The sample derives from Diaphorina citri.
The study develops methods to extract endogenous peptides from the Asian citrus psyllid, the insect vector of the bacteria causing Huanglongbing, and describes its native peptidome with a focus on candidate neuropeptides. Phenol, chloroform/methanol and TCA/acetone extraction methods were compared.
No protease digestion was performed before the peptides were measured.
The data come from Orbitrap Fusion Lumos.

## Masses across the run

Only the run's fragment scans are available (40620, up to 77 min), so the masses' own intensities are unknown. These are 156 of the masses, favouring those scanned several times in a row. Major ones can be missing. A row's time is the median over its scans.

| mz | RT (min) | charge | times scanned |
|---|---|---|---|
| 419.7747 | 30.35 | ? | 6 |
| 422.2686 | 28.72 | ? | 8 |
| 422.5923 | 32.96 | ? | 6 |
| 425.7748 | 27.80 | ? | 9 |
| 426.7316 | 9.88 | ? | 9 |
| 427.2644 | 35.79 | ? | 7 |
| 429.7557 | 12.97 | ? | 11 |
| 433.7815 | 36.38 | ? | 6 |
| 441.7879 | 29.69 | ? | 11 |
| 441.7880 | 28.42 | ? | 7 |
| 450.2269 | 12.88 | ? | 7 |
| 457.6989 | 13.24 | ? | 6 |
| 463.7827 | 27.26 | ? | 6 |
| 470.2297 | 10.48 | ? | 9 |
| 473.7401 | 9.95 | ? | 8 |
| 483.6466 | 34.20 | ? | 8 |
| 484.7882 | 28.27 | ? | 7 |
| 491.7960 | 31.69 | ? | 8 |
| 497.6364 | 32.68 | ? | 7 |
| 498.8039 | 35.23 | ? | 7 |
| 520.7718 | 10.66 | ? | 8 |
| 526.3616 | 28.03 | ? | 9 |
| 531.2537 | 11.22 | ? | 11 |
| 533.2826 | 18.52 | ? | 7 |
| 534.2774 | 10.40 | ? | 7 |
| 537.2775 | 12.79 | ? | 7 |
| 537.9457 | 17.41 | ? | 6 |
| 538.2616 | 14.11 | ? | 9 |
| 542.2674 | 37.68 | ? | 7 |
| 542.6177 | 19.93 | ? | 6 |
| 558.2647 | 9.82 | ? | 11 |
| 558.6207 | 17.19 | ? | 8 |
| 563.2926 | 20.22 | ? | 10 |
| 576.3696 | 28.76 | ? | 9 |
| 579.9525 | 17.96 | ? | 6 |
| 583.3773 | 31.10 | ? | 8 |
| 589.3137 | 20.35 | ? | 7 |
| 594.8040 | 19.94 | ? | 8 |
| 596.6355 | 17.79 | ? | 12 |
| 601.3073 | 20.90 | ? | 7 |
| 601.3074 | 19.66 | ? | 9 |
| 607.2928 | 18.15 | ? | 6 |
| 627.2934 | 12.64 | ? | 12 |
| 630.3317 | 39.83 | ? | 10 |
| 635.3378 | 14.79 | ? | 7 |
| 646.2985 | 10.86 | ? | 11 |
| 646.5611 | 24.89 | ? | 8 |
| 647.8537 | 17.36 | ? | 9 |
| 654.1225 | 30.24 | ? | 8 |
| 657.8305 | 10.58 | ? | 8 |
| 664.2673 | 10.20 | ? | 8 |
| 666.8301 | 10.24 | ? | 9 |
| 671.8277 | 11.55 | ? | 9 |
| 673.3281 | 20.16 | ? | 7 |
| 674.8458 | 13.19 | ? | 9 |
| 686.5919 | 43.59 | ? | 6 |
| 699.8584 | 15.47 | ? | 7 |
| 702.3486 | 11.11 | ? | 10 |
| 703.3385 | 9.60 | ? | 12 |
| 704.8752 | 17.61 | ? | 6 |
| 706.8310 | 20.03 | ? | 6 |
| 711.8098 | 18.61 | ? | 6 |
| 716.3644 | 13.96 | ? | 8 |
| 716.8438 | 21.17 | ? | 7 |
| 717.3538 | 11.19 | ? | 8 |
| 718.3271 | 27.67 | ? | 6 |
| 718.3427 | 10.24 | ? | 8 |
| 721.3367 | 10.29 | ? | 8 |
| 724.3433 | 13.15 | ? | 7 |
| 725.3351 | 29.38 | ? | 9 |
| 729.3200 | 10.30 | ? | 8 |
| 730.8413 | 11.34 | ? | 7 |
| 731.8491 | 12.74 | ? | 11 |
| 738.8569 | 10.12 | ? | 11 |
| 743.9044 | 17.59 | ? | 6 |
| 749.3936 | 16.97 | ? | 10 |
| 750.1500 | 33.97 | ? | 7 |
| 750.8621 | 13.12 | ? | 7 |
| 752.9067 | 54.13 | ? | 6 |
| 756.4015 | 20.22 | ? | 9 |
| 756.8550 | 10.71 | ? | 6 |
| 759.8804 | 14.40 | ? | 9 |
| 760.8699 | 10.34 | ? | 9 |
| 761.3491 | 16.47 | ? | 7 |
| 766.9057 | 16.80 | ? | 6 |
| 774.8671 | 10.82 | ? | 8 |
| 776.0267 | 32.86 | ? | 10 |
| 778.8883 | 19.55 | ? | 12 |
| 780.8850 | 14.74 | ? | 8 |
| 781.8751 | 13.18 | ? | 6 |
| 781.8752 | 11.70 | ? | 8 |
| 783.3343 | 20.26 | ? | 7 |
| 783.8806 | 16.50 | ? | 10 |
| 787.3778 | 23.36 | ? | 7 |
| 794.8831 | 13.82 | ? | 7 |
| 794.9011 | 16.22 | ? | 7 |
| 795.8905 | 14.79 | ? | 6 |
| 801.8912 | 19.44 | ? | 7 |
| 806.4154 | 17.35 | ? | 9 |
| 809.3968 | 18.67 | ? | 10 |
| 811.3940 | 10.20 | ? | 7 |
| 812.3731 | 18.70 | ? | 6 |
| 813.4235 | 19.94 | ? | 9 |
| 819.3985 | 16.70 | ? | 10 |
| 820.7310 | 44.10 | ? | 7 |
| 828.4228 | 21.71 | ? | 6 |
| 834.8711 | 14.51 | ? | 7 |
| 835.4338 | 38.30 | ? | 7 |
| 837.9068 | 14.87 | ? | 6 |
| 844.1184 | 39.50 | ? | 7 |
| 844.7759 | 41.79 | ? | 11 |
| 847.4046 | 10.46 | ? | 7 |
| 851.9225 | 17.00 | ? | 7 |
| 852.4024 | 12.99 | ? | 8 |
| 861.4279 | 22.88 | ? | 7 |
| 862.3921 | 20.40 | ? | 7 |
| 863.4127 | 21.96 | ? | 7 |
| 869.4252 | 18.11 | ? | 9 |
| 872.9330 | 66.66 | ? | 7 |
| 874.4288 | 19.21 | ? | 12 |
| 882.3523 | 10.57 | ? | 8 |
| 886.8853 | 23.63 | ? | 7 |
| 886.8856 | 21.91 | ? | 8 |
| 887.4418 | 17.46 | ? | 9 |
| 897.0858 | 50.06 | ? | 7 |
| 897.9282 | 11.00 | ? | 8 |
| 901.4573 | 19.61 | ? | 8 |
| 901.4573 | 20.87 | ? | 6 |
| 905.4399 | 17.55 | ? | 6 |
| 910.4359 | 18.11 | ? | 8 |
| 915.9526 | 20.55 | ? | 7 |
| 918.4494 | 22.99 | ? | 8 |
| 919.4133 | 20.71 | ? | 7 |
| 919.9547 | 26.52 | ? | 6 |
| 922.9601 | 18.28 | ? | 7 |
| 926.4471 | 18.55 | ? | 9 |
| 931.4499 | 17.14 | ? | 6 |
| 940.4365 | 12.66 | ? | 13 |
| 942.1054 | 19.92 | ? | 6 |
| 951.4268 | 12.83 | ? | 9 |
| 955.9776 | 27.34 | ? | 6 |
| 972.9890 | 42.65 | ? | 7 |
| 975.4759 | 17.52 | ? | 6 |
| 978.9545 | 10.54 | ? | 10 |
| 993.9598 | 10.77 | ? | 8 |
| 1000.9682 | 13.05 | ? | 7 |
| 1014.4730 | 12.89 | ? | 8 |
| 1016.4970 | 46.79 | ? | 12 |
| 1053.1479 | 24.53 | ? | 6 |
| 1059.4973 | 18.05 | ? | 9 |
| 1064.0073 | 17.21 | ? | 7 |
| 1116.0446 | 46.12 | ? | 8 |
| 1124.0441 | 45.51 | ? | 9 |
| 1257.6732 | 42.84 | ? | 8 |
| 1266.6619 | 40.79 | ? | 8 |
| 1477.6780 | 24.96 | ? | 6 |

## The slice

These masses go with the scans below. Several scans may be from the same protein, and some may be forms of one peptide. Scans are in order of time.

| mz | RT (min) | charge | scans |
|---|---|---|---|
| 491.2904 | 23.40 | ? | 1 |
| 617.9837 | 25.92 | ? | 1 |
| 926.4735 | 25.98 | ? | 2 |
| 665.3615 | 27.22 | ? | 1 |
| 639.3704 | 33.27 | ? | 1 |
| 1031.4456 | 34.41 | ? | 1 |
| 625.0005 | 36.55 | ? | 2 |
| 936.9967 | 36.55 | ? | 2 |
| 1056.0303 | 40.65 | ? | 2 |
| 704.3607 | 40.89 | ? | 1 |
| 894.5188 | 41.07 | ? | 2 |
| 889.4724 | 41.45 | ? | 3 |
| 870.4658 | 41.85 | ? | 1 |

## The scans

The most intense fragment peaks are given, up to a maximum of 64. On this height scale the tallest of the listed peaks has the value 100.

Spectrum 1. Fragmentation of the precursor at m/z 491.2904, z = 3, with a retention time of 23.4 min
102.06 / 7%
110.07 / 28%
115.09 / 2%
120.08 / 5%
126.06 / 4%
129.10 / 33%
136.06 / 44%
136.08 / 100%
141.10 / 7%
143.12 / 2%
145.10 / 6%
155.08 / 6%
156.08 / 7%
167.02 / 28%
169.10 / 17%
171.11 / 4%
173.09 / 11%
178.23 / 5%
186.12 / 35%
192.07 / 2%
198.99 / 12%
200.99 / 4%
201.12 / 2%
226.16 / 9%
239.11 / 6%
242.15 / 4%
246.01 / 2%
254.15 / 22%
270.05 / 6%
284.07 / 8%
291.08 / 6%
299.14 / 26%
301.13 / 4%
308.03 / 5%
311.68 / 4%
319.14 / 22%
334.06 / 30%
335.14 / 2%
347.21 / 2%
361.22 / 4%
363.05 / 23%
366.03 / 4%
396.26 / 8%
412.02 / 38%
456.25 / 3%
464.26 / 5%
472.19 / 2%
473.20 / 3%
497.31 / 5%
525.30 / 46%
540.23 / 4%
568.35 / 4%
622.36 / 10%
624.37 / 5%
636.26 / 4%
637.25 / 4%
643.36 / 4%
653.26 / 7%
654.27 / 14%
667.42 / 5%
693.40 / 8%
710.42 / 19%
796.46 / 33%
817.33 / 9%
Assignments: y5 at 525.30; y5-H2O^2 at 254.15; b2 at 173.09; y6 at 622.36; y7 at 693.40; b2-H2O at 155.08; a2 at 145.10; y6^2 at 311.68; y7^2 at 347.21
Rank 1: TALVPPSLAPPPKSP, favoured
Protein: Protein stoned-B (LOC103511042, A0A3Q0IWV0), if the peptide is right

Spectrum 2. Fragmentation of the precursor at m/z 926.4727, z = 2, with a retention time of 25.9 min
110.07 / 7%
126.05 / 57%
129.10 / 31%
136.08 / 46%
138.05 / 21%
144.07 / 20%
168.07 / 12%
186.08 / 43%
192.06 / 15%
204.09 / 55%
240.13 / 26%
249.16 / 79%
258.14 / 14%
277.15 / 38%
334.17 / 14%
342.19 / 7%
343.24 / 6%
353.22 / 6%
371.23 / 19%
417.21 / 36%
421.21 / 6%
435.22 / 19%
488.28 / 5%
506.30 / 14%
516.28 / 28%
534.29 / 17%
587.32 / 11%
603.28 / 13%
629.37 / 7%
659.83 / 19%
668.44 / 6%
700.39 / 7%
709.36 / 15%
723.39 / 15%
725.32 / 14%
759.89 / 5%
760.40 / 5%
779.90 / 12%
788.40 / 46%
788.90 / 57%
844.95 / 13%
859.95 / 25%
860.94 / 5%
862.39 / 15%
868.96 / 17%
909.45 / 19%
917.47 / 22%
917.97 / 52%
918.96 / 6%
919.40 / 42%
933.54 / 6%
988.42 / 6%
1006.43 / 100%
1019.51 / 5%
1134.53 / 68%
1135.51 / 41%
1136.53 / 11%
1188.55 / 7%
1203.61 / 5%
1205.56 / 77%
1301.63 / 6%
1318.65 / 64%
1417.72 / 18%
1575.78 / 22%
Assignments: y9 at 1006.43; a2 at 249.16; y11 at 1205.56; y10 at 1134.53; y12 at 1318.65; y15^2 M+1 at 788.90; prec-NH3^2 at 917.97; y15^2 at 788.40; immonium Y at 136.08; y8 at 919.40; b2 at 277.15; b4-H2O at 417.21; b5-H2O at 516.28; internal GTV-H2O at 240.13; b16^2 at 859.95; prec-H2O^2 at 917.47; y15 at 1575.78; b4 at 435.22; internal IGTV at 371.23; y12^2 at 659.83; y13 at 1417.72; b5 at 534.29; y13^2 at 709.36; y7 at 862.39; a5 at 506.30; internal GTV at 258.14; y6 at 725.32; b3 at 334.17; y16^2 at 844.95; y11^2 at 603.28; y15-NH3^2 at 779.90; b6-H2O at 629.37; y11-NH3 at 1188.55; b7-H2O at 700.39; immonium H at 110.07; b9 at 933.54; y12-NH3 at 1301.63; y9-H2O at 988.42; y14^2 at 759.89
Rank 1: YIGTVLAKSGHRSYGQD, secure
Protein: Uncharacterized protein LOC103508462 isoform X1 (LOC103508462, A0A3Q0IWU5)

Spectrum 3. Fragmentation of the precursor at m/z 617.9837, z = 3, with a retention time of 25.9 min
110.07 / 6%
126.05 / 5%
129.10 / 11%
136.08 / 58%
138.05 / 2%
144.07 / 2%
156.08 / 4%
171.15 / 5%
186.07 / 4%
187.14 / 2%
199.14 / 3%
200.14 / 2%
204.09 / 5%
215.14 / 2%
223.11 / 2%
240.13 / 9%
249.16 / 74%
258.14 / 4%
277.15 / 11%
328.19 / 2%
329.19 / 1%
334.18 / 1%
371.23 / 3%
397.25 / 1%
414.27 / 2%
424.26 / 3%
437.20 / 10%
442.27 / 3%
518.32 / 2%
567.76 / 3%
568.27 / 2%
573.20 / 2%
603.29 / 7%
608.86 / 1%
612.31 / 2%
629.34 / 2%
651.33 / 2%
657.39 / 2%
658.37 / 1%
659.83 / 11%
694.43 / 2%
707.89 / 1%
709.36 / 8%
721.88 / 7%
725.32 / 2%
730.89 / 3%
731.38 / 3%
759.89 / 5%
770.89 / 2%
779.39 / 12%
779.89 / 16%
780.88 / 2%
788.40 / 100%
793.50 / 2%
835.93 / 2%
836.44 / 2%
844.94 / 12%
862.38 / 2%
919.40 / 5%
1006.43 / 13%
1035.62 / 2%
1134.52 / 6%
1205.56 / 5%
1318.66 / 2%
Same neutral mass as scan 2, at another charge and at about the same time. The peaks in common include scan 2's y11, y11^2, y12, y12^2, y13^2, y14^2, y15^2 and y16^2.
Assignments: y15^2 at 788.40; a2 at 249.16; immonium Y at 136.08; y15-NH3^2 at 779.89; y9 at 1006.43; y16^2 at 844.94; y15-H2O^2 at 779.39; b2 at 277.15; y12^2 at 659.83; internal GTV-H2O at 240.13; y13^2 at 709.36; y11^2 at 603.29; y10 at 1134.52; immonium H at 110.07; y8 at 919.40; y11 at 1205.56; y14^2 at 759.89; internal GTV at 258.14; internal IGTV at 371.23; y10^2 at 567.76; y16-H2O^2 M+1 at 836.44; internal AK at 200.14; prec-NH3^3 at 612.31; y6 at 725.32; y7 at 862.38; y16-H2O^2 at 835.93; y12 at 1318.66; b3 at 334.18
Rank 1: YIGTVLAKSGHRSYGQD, secure
Protein: Uncharacterized protein LOC103508462 isoform X1 (LOC103508462, A0A3Q0IWU5)

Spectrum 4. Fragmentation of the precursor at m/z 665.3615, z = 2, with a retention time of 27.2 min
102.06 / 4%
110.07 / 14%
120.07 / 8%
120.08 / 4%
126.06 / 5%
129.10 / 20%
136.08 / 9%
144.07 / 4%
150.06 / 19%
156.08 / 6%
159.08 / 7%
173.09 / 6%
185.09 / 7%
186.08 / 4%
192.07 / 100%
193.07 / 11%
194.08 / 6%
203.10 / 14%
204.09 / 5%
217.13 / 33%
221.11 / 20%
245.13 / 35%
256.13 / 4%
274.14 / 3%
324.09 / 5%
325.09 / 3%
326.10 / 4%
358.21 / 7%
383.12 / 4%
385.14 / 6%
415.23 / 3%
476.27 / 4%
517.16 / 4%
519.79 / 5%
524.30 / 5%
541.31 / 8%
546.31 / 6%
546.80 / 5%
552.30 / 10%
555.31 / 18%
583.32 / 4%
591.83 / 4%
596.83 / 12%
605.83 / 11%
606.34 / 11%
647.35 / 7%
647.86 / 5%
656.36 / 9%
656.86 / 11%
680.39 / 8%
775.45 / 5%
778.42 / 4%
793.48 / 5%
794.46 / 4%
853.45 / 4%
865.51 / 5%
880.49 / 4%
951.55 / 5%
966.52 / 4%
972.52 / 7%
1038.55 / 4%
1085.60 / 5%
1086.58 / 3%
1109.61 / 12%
Assignments: b2 at 245.13; a2 at 217.13; y2 at 221.11; b11^2 at 555.31; immonium H at 110.07; y2-H2O at 203.10; b12-H2O^2 at 596.83; b11 at 1109.61; b12^2 M+1 at 606.34; b12^2 at 605.83; prec-H2O^2 M+1 at 656.86; b5 at 552.30; prec-H2O^2 at 656.36; y1 at 120.07; b6 at 680.39; internal SA at 159.08; y10 at 972.52; b3 at 358.21; b11-H2O^2 at 546.31; internal AT at 173.09; y11 at 1085.60; b9 at 951.55; b10^2 at 519.79; b7 at 793.48; a5 at 524.30; b11-NH3^2 at 546.80; b9^2 at 476.27; y8 at 778.42; immonium F at 120.08; y1-H2O at 102.06; b4 at 415.23; y3-H2O at 274.14
Rank 1: PFLGHKISASATT, secure
Protein: Uncharacterized protein LOC103508462 isoform X1 (LOC103508462, A0A3Q0IWU5)

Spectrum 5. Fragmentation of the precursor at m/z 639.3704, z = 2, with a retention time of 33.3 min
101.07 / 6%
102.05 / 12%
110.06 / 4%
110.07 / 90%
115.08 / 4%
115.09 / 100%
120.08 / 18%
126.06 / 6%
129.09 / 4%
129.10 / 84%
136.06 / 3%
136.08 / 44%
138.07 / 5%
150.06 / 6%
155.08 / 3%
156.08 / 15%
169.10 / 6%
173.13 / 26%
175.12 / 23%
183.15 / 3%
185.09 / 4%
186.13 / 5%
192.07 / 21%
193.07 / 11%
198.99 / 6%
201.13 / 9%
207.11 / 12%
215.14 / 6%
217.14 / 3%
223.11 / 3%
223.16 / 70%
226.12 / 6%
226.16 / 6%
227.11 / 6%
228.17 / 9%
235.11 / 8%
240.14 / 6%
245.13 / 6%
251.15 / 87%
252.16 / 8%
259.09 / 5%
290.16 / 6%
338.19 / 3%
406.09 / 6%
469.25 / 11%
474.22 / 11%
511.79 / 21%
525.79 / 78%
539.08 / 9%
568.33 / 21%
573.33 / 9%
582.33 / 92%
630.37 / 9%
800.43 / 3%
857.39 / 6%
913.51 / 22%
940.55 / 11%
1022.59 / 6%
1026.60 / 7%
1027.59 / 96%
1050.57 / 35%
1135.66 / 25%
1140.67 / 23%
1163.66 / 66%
Assignments: y1 at 115.09; y10 at 1027.59; b11^2 at 582.33; immonium H at 110.07; b2 at 251.15; b10^2 at 525.79; a2 at 223.16; b11 at 1163.66; b10 at 1050.57; internal LS-CO at 173.13; a11 at 1135.66; y11 at 1140.67; y9 at 940.55; b9^2 at 469.25; prec-H2O^2 at 630.37; internal LS at 201.13; y2 at 228.17
Rank 1: HLSSLARDGLIP-[-0.9840], secure
Protein: Uncharacterized protein LOC103508462 isoform X1 (LOC103508462, A0A3Q0IWU5)

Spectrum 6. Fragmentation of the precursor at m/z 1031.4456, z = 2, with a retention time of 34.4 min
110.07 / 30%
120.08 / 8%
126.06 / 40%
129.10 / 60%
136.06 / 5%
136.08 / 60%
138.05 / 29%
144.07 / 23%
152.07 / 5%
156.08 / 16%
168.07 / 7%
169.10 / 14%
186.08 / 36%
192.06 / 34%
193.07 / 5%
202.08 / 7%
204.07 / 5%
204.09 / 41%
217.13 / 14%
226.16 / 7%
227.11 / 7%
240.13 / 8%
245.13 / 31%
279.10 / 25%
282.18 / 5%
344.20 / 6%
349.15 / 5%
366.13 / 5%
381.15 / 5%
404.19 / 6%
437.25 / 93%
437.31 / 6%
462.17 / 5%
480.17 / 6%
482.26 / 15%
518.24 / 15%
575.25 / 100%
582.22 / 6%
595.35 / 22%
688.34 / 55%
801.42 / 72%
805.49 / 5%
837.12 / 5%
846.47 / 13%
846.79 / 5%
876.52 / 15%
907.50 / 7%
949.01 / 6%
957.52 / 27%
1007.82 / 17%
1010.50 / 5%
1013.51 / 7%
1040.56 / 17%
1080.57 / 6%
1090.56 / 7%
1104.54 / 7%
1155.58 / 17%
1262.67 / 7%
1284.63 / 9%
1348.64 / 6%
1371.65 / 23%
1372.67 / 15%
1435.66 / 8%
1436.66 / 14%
Assignments: y5 at 575.25; y7 at 801.42; immonium Y at 136.08; y6 at 688.34; y9 at 957.52; b2 at 279.10; y13-CH4SO at 1371.65; y10-CH4SO at 1040.56; y11-CH4SO at 1155.58; y4 at 518.24; y12-CH4SO at 1284.63; y13 at 1435.66; immonium F at 120.08; y10 at 1104.54; b4 at 480.17; y3 at 404.19; internal SNF at 349.15; b4-H2O at 462.17; b3 at 366.13
Rank 1: YDSNFSEDM[+15.9949]GVLLGNNRD, secure
Protein: Uncharacterized protein LOC103508462 isoform X1 (LOC103508462, A0A3Q0IWU5)

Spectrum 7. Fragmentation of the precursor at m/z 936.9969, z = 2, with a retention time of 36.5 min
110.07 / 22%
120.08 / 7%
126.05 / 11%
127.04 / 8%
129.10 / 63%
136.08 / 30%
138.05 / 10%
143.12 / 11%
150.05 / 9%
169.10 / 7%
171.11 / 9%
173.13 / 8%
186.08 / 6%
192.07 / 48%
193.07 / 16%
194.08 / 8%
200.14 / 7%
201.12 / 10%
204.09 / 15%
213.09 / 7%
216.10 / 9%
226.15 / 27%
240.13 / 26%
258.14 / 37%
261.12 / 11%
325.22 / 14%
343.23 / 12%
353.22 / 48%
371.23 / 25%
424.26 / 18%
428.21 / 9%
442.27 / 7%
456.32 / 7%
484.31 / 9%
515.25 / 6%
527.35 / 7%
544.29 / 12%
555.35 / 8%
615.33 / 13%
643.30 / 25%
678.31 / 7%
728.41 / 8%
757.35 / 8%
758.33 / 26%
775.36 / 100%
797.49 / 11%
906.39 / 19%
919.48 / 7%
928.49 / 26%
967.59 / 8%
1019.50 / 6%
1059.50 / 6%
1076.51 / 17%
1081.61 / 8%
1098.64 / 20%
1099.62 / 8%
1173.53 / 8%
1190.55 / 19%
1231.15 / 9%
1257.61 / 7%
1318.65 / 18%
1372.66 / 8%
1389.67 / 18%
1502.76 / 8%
Assignments: y7 at 775.36; b4-H2O at 353.22; b3 at 258.14; internal PK at 226.15; b3-H2O at 240.13; y7-NH3 at 758.33; prec-NH3^2 at 928.49; b4 at 371.23; internal PKSDSQ at 643.30; b11 at 1098.64; y8 at 906.39; y11 at 1190.55; y12 at 1318.65; y13 at 1389.67; y10 at 1076.51; a4 at 343.23; a2 at 143.12; y2 at 261.12; b8 at 797.49; internal LS at 201.12; internal SQ at 216.10; b2 at 171.11; b5 at 484.31; internal PKSD at 428.21; y7-H2O at 757.35; internal LS-CO at 173.13; y14 at 1502.76; y11-NH3 at 1173.53; b11-NH3 at 1081.61; b6 at 555.35; y13-NH3 at 1372.66; b10 at 967.59; a5 at 456.32; y6 at 678.31; a6 at 527.35; internal AK at 200.14; y9 at 1019.50; internal PKSDS at 515.25
Rank 1: GLSILAKNGLMPKSDSQN, secure
Protein: Uncharacterized protein LOC103508462 isoform X1 (LOC103508462, A0A3Q0IWU5)

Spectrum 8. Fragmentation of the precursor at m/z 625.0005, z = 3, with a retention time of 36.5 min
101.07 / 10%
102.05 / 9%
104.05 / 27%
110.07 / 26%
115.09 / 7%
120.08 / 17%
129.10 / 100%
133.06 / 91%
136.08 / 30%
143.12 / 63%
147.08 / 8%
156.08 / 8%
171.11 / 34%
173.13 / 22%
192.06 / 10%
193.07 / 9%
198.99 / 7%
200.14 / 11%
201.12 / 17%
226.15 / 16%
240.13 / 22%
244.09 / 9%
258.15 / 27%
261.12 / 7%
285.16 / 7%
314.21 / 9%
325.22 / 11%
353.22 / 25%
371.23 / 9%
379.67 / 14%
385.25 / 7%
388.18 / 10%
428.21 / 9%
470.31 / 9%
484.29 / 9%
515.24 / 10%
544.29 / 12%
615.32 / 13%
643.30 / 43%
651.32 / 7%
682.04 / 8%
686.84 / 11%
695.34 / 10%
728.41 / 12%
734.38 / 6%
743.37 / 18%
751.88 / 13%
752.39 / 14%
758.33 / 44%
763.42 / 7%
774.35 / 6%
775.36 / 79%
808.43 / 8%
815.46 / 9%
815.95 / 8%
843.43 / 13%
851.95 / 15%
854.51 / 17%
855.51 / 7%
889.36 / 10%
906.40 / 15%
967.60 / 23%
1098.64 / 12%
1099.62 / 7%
The same neutral mass as scan 7, at another charge and at about the same time. The peaks in common include that scan's b2, b3, b4, b10, b11, y2, y7 and y8.
Assignments: y1 at 133.06; y7 at 775.36; a2 at 143.12; y7-NH3 at 758.33; internal PKSDSQ at 643.30; b2 at 171.11; b3 at 258.15; immonium M at 104.05; b4-H2O at 353.22; b10 at 967.60; internal LS-CO at 173.13; b3-H2O at 240.13; y14-NH3^2 at 743.37; internal LS at 201.12; b9 at 854.51; internal PK at 226.15; y16^2 at 851.95; y8 at 906.40; y14^2 M+1 at 752.39; y7-NH3^2 at 379.67; y14^2 at 751.88; y16-NH3^2 at 843.43; b11 at 1098.64; y13-NH3^2 at 686.84; internal AK at 200.14; y8-NH3 at 889.36; y7^2 at 388.18; y13^2 at 695.34; immonium Q at 101.07; internal LSI at 314.21; b4 at 371.23; y2-NH3 at 244.09; y15^2 at 808.43; y2 at 261.12; internal NGL at 285.16; internal SILA at 385.25; b15^2 at 763.42; y12-NH3^2 at 651.32
Rank 1: GLSILAKNGLMPKSDSQN, secure
Protein: Uncharacterized protein LOC103508462 isoform X1 (LOC103508462, A0A3Q0IWU5)

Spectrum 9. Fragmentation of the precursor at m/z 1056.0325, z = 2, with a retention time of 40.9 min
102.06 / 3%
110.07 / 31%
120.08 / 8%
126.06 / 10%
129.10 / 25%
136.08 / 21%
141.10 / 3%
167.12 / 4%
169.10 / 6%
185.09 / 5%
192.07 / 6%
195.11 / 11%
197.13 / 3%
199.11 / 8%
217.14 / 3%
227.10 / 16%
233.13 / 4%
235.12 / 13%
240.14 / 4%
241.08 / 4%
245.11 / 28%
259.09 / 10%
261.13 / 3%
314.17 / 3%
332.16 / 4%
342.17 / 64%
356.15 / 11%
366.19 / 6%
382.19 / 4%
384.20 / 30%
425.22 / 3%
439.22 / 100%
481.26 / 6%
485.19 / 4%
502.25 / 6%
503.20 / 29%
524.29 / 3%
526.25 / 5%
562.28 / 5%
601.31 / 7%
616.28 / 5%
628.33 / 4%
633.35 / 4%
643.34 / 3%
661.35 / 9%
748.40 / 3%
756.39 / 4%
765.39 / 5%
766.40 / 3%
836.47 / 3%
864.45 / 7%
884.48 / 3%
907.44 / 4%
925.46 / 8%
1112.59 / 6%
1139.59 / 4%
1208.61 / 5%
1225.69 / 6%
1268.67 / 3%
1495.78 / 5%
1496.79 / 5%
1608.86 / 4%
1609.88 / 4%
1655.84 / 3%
Assignments: immonium H at 110.07; b3 at 384.20; y4 at 503.20; internal PEE at 356.15; y2-H2O at 259.09; immonium F at 120.08; b7 at 864.45; b3-H2O at 366.19; b4 at 481.26; b12 M+1 at 1496.79; b6 at 765.39; b12 at 1495.78; y5 at 616.28; y4-H2O at 485.19; internal HPF at 382.19; b13 at 1608.86; b9 at 1139.59; b5 at 628.33; internal PFHVFQ at 756.39; b12^2 at 748.40; immonium E at 102.06
Rank 1: FVHPFHVFQKLDLPEEE, secure
Protein: Uncharacterized protein LOC103508462 isoform X1 (LOC103508462, A0A3Q0IWU5)

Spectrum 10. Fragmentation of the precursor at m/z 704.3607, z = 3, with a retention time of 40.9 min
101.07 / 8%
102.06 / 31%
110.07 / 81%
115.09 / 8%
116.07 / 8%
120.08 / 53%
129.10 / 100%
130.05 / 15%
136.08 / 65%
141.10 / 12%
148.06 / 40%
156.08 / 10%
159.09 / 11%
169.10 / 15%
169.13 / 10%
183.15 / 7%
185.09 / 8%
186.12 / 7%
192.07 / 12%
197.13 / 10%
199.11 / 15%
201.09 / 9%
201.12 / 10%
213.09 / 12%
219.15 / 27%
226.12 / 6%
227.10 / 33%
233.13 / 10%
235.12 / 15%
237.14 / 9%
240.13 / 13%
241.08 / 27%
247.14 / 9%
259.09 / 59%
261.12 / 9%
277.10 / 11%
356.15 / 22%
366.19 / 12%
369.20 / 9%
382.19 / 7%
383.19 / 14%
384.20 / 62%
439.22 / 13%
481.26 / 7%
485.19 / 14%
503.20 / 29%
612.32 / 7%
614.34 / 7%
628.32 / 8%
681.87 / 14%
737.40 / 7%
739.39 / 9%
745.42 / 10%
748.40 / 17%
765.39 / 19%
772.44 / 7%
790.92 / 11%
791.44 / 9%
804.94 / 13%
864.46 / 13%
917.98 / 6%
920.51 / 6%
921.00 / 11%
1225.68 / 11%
The same neutral mass as scan 9, at another charge and at about the same time. Shared peaks include scan 9's b3, b4, b5, b6, b7, b12^2 and y4.
Assignments: immonium H at 110.07; b3 at 384.20; y2-H2O at 259.09; immonium F at 120.08; y1 at 148.06; internal PE at 227.10; immonium E at 102.06; y4 at 503.20; a2 at 219.15; internal PEE at 356.15; b6 at 765.39; b12^2 at 748.40; y1-H2O at 130.05; internal HP at 235.12; internal PE-CO at 199.11; b6^2 at 383.19; y4-H2O at 485.19; b11-H2O^2 at 681.87; b13^2 at 804.94; b7 at 864.46; b3-H2O at 366.19; y2 at 277.10; b12-H2O^2 at 739.39; b2 at 247.14; internal VH at 237.14; b5 at 628.32; immonium Q at 101.07; b4 at 481.26; internal HPF at 382.19; b15^2 at 917.98
Rank 1: FVHPFHVFQKLDLPEEE, secure
Protein: Uncharacterized protein LOC103508462 isoform X1 (LOC103508462, A0A3Q0IWU5)

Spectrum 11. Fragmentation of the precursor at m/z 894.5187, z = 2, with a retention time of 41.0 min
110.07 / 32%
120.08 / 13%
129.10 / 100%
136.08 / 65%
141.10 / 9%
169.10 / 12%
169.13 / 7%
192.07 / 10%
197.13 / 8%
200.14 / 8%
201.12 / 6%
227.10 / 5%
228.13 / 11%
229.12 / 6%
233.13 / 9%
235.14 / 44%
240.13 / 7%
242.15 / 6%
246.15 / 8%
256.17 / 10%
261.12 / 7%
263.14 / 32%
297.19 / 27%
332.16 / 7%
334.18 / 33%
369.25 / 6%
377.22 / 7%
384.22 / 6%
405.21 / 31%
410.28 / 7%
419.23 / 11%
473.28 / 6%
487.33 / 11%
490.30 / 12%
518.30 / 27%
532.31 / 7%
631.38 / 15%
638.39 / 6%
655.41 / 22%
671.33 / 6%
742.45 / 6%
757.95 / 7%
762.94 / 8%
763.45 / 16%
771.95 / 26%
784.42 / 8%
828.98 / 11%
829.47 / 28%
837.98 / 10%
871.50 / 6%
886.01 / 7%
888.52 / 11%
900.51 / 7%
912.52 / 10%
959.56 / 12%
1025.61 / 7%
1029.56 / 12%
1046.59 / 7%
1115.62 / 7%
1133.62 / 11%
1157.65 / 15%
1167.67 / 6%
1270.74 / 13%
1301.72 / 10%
Assignments: immonium Y at 136.08; a2 at 235.14; b3 at 334.18; b2 at 263.14; b4 at 405.21; y8 at 829.47; internal PAK at 297.19; b5 at 518.30; b15^2 at 771.95; y6 at 655.41; y15^2 at 763.45; y11 at 1157.65; b6 at 631.38; y12 at 1270.74; a5 at 490.30; y10 at 1029.56; internal PA at 169.10; b9 at 959.56; y4 at 487.33; b11 at 1133.62; y2-H2O at 228.13; b8 at 888.52; b16^2 at 828.98; b13 at 1301.72; internal AAL at 256.17; internal PA-CO at 141.10; y2 at 246.15; internal AK at 200.14; b15-H2O^2 at 762.94; y9 at 900.51; internal PAKI at 410.28; b11-H2O at 1115.62; b10 at 1046.59; prec-NH3^2 at 886.01; y7 at 742.45; internal SPAK at 384.22; y6-NH3 at 638.39; y2-NH3 at 229.12; internal AALL at 369.25; internal VAA at 242.15; b8-NH3 at 871.50
Rank 1: YVAALLKEASSPAKINI, secure
Protein: Uncharacterized protein LOC103508462 isoform X1 (LOC103508462, A0A3Q0IWU5)

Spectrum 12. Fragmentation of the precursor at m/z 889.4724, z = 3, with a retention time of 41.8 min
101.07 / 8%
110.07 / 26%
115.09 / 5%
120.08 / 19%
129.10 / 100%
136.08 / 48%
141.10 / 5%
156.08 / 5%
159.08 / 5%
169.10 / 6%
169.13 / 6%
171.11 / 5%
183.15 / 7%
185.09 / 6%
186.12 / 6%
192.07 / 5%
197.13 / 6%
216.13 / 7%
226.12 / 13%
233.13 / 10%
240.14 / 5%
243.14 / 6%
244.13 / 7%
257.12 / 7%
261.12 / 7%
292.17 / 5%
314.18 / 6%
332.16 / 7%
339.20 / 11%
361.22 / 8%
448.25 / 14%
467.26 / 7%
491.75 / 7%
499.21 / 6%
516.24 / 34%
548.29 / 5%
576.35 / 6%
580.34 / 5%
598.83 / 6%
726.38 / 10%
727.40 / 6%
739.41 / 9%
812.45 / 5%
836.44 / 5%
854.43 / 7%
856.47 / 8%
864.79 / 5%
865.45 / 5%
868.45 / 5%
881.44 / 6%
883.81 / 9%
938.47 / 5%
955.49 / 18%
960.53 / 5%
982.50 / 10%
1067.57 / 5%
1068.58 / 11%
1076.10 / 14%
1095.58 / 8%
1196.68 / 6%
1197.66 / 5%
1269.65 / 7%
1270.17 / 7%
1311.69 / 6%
Assignments: immonium Y at 136.08; b5 at 516.24; immonium F at 120.08; y9 at 955.49; y5 at 448.25; y19^2 at 1076.10; b2-NH3 at 226.12; y10 at 1068.58; internal PIQ at 339.20; b7 at 726.38; y3 at 233.13; b9 at 982.50; y7 at 739.41; prec-NH3^3 at 883.81; b10 at 1095.58; y4 at 361.22; immonium Q at 101.07; b15^2 at 856.47; internal PIQQ at 467.26; internal KS at 216.13; b8 at 854.43; internal QQ at 257.12; y23^2 at 1269.65; internal DK at 244.13; b9^2 at 491.75; b2 at 243.14; y12 at 1311.69; y6 at 576.35; y11^2 at 598.83; y11 at 1196.68; b5-NH3 at 499.21; b3 at 314.18; internal PIQQL at 580.34; b8-H2O at 836.44; y8 at 868.45; internal AS at 159.08; internal YK at 292.17; b10^2 at 548.29; y9-NH3 at 938.47; y19-NH3^2 at 1067.57
Rank 1: KNASDPIQQLFLDKLSEYKSKSAG-[-0.9840], probable
Protein: ATP synthase-coupling factor 6, mitochondrial-like (LOC103507341, A0A3Q0IP69)

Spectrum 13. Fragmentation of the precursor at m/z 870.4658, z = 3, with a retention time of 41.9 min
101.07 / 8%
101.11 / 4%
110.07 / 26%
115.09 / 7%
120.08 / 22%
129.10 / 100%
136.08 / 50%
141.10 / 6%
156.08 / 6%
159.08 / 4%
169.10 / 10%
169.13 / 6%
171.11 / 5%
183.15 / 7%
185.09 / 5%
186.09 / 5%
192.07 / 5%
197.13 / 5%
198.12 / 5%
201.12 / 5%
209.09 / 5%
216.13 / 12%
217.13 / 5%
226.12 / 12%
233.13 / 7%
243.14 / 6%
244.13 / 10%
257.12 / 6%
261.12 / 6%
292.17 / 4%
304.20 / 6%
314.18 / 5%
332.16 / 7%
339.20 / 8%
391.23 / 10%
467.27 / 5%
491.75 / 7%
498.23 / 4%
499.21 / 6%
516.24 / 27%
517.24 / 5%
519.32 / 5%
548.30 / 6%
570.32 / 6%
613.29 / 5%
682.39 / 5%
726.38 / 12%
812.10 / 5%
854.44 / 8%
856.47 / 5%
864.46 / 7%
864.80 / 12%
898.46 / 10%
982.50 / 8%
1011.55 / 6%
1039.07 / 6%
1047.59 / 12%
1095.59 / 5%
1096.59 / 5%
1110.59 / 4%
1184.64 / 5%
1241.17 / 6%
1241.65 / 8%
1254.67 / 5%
Against scan 12, this peptide measures about 57.02 Da lighter. Recurring here: that scan's b5, b7, b8, b9, b9^2, b10, b10^2 and b15^2. Shifted by that mass: scan 12's y4 to 304.20 (y3 here), y5 to 391.23 (y4 here), y6 to 519.32 (y5 here), y7 to 682.39 (y6 here), y9 to 898.46 (y8 here).
Assignments: immonium Y at 136.08; b5 at 516.24; immonium F at 120.08; prec-NH3^3 at 864.80; b2-NH3 at 226.12; internal KS at 216.13; b7 at 726.38; y18^2 at 1047.59; internal DK at 244.13; y8 at 898.46; y4 at 391.23; immonium Q at 101.07; b9 at 982.50; internal PIQ at 339.20; b8 at 854.44; b9^2 at 491.75; prec-H2O^3 at 864.46; y9 at 1011.55; y18-NH3^2 at 1039.07; y22^2 at 1241.17; b10^2 at 548.30; internal QQ at 257.12; b5-NH3 at 499.21; y3 at 304.20; b2 at 243.14; y10^2 at 570.32; y6 at 682.39; b15^2 at 856.47; y19-NH3^2 at 1096.59; y11 at 1254.67; b10 at 1095.59; internal NA at 186.09; b6 at 613.29; y5 at 519.32; internal KS-H2O at 198.12; internal LS at 201.12; b3 at 314.18; internal YK at 292.17; a1 at 101.11; b5-H2O at 498.23; internal AS at 159.08
Rank 1: KNASDPIQQLFLDKLSEYKSKSA-[-0.9840], secure
Protein: ATP synthase-coupling factor 6, mitochondrial-like (LOC103507341, A0A3Q0IP69)

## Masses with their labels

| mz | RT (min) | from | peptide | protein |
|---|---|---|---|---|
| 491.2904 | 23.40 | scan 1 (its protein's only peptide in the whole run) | TALVPPSLAPPPKSP (uncertain) | Protein stoned-B (A0A3Q0IWV0), if the peptide is right (rests on one peptide) |
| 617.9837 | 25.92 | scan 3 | YIGTVLAKSGHRSYGQD | Uncharacterized protein LOC103508462 isoform X1 (A0A3Q0IWU5) |
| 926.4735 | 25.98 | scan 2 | YIGTVLAKSGHRSYGQD | Uncharacterized protein LOC103508462 isoform X1 (A0A3Q0IWU5) |
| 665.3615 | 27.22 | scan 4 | PFLGHKISASATT | Uncharacterized protein LOC103508462 isoform X1 (A0A3Q0IWU5) |
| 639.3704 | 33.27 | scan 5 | HLSSLARDGLIP-[-0.9840] | Uncharacterized protein LOC103508462 isoform X1 (A0A3Q0IWU5) |
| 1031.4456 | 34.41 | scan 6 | YDSNFSEDM[+15.9949]GVLLGNNRD | Uncharacterized protein LOC103508462 isoform X1 (A0A3Q0IWU5) |
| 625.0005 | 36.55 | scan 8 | GLSILAKNGLMPKSDSQN | Uncharacterized protein LOC103508462 isoform X1 (A0A3Q0IWU5) |
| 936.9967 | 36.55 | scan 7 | GLSILAKNGLMPKSDSQN | Uncharacterized protein LOC103508462 isoform X1 (A0A3Q0IWU5) |
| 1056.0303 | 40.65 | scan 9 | FVHPFHVFQKLDLPEEE | Uncharacterized protein LOC103508462 isoform X1 (A0A3Q0IWU5) |
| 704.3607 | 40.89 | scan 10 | FVHPFHVFQKLDLPEEE | Uncharacterized protein LOC103508462 isoform X1 (A0A3Q0IWU5) |
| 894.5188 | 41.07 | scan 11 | YVAALLKEASSPAKINI | Uncharacterized protein LOC103508462 isoform X1 (A0A3Q0IWU5) |
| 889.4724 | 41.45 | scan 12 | KNASDPIQQLFLDKLSEYKSKSAG-[-0.9840] | ATP synthase-coupling factor 6, mitochondrial-like (A0A3Q0IP69) |
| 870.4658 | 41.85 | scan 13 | KNASDPIQQLFLDKLSEYKSKSA-[-0.9840] | ATP synthase-coupling factor 6, mitochondrial-like (A0A3Q0IP69) |

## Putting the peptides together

- Scans 2, 3, 4, 5, 6, 7, 8, 9, 10 and 11: 7 peptides of Uncharacterized protein LOC103508462 isoform X1 (LOC103508462, A0A3Q0IWU5). These scans cover residues 35-46, 71-87, 90-106, 132-149, 392-409, 451-463 and 500-516 of its 642 residues.
- Scans 12 and 13: 2 peptides of ATP synthase-coupling factor 6, mitochondrial-like (LOC103507341, A0A3Q0IP69). These scans cover residues 30-53 of its 69 residues.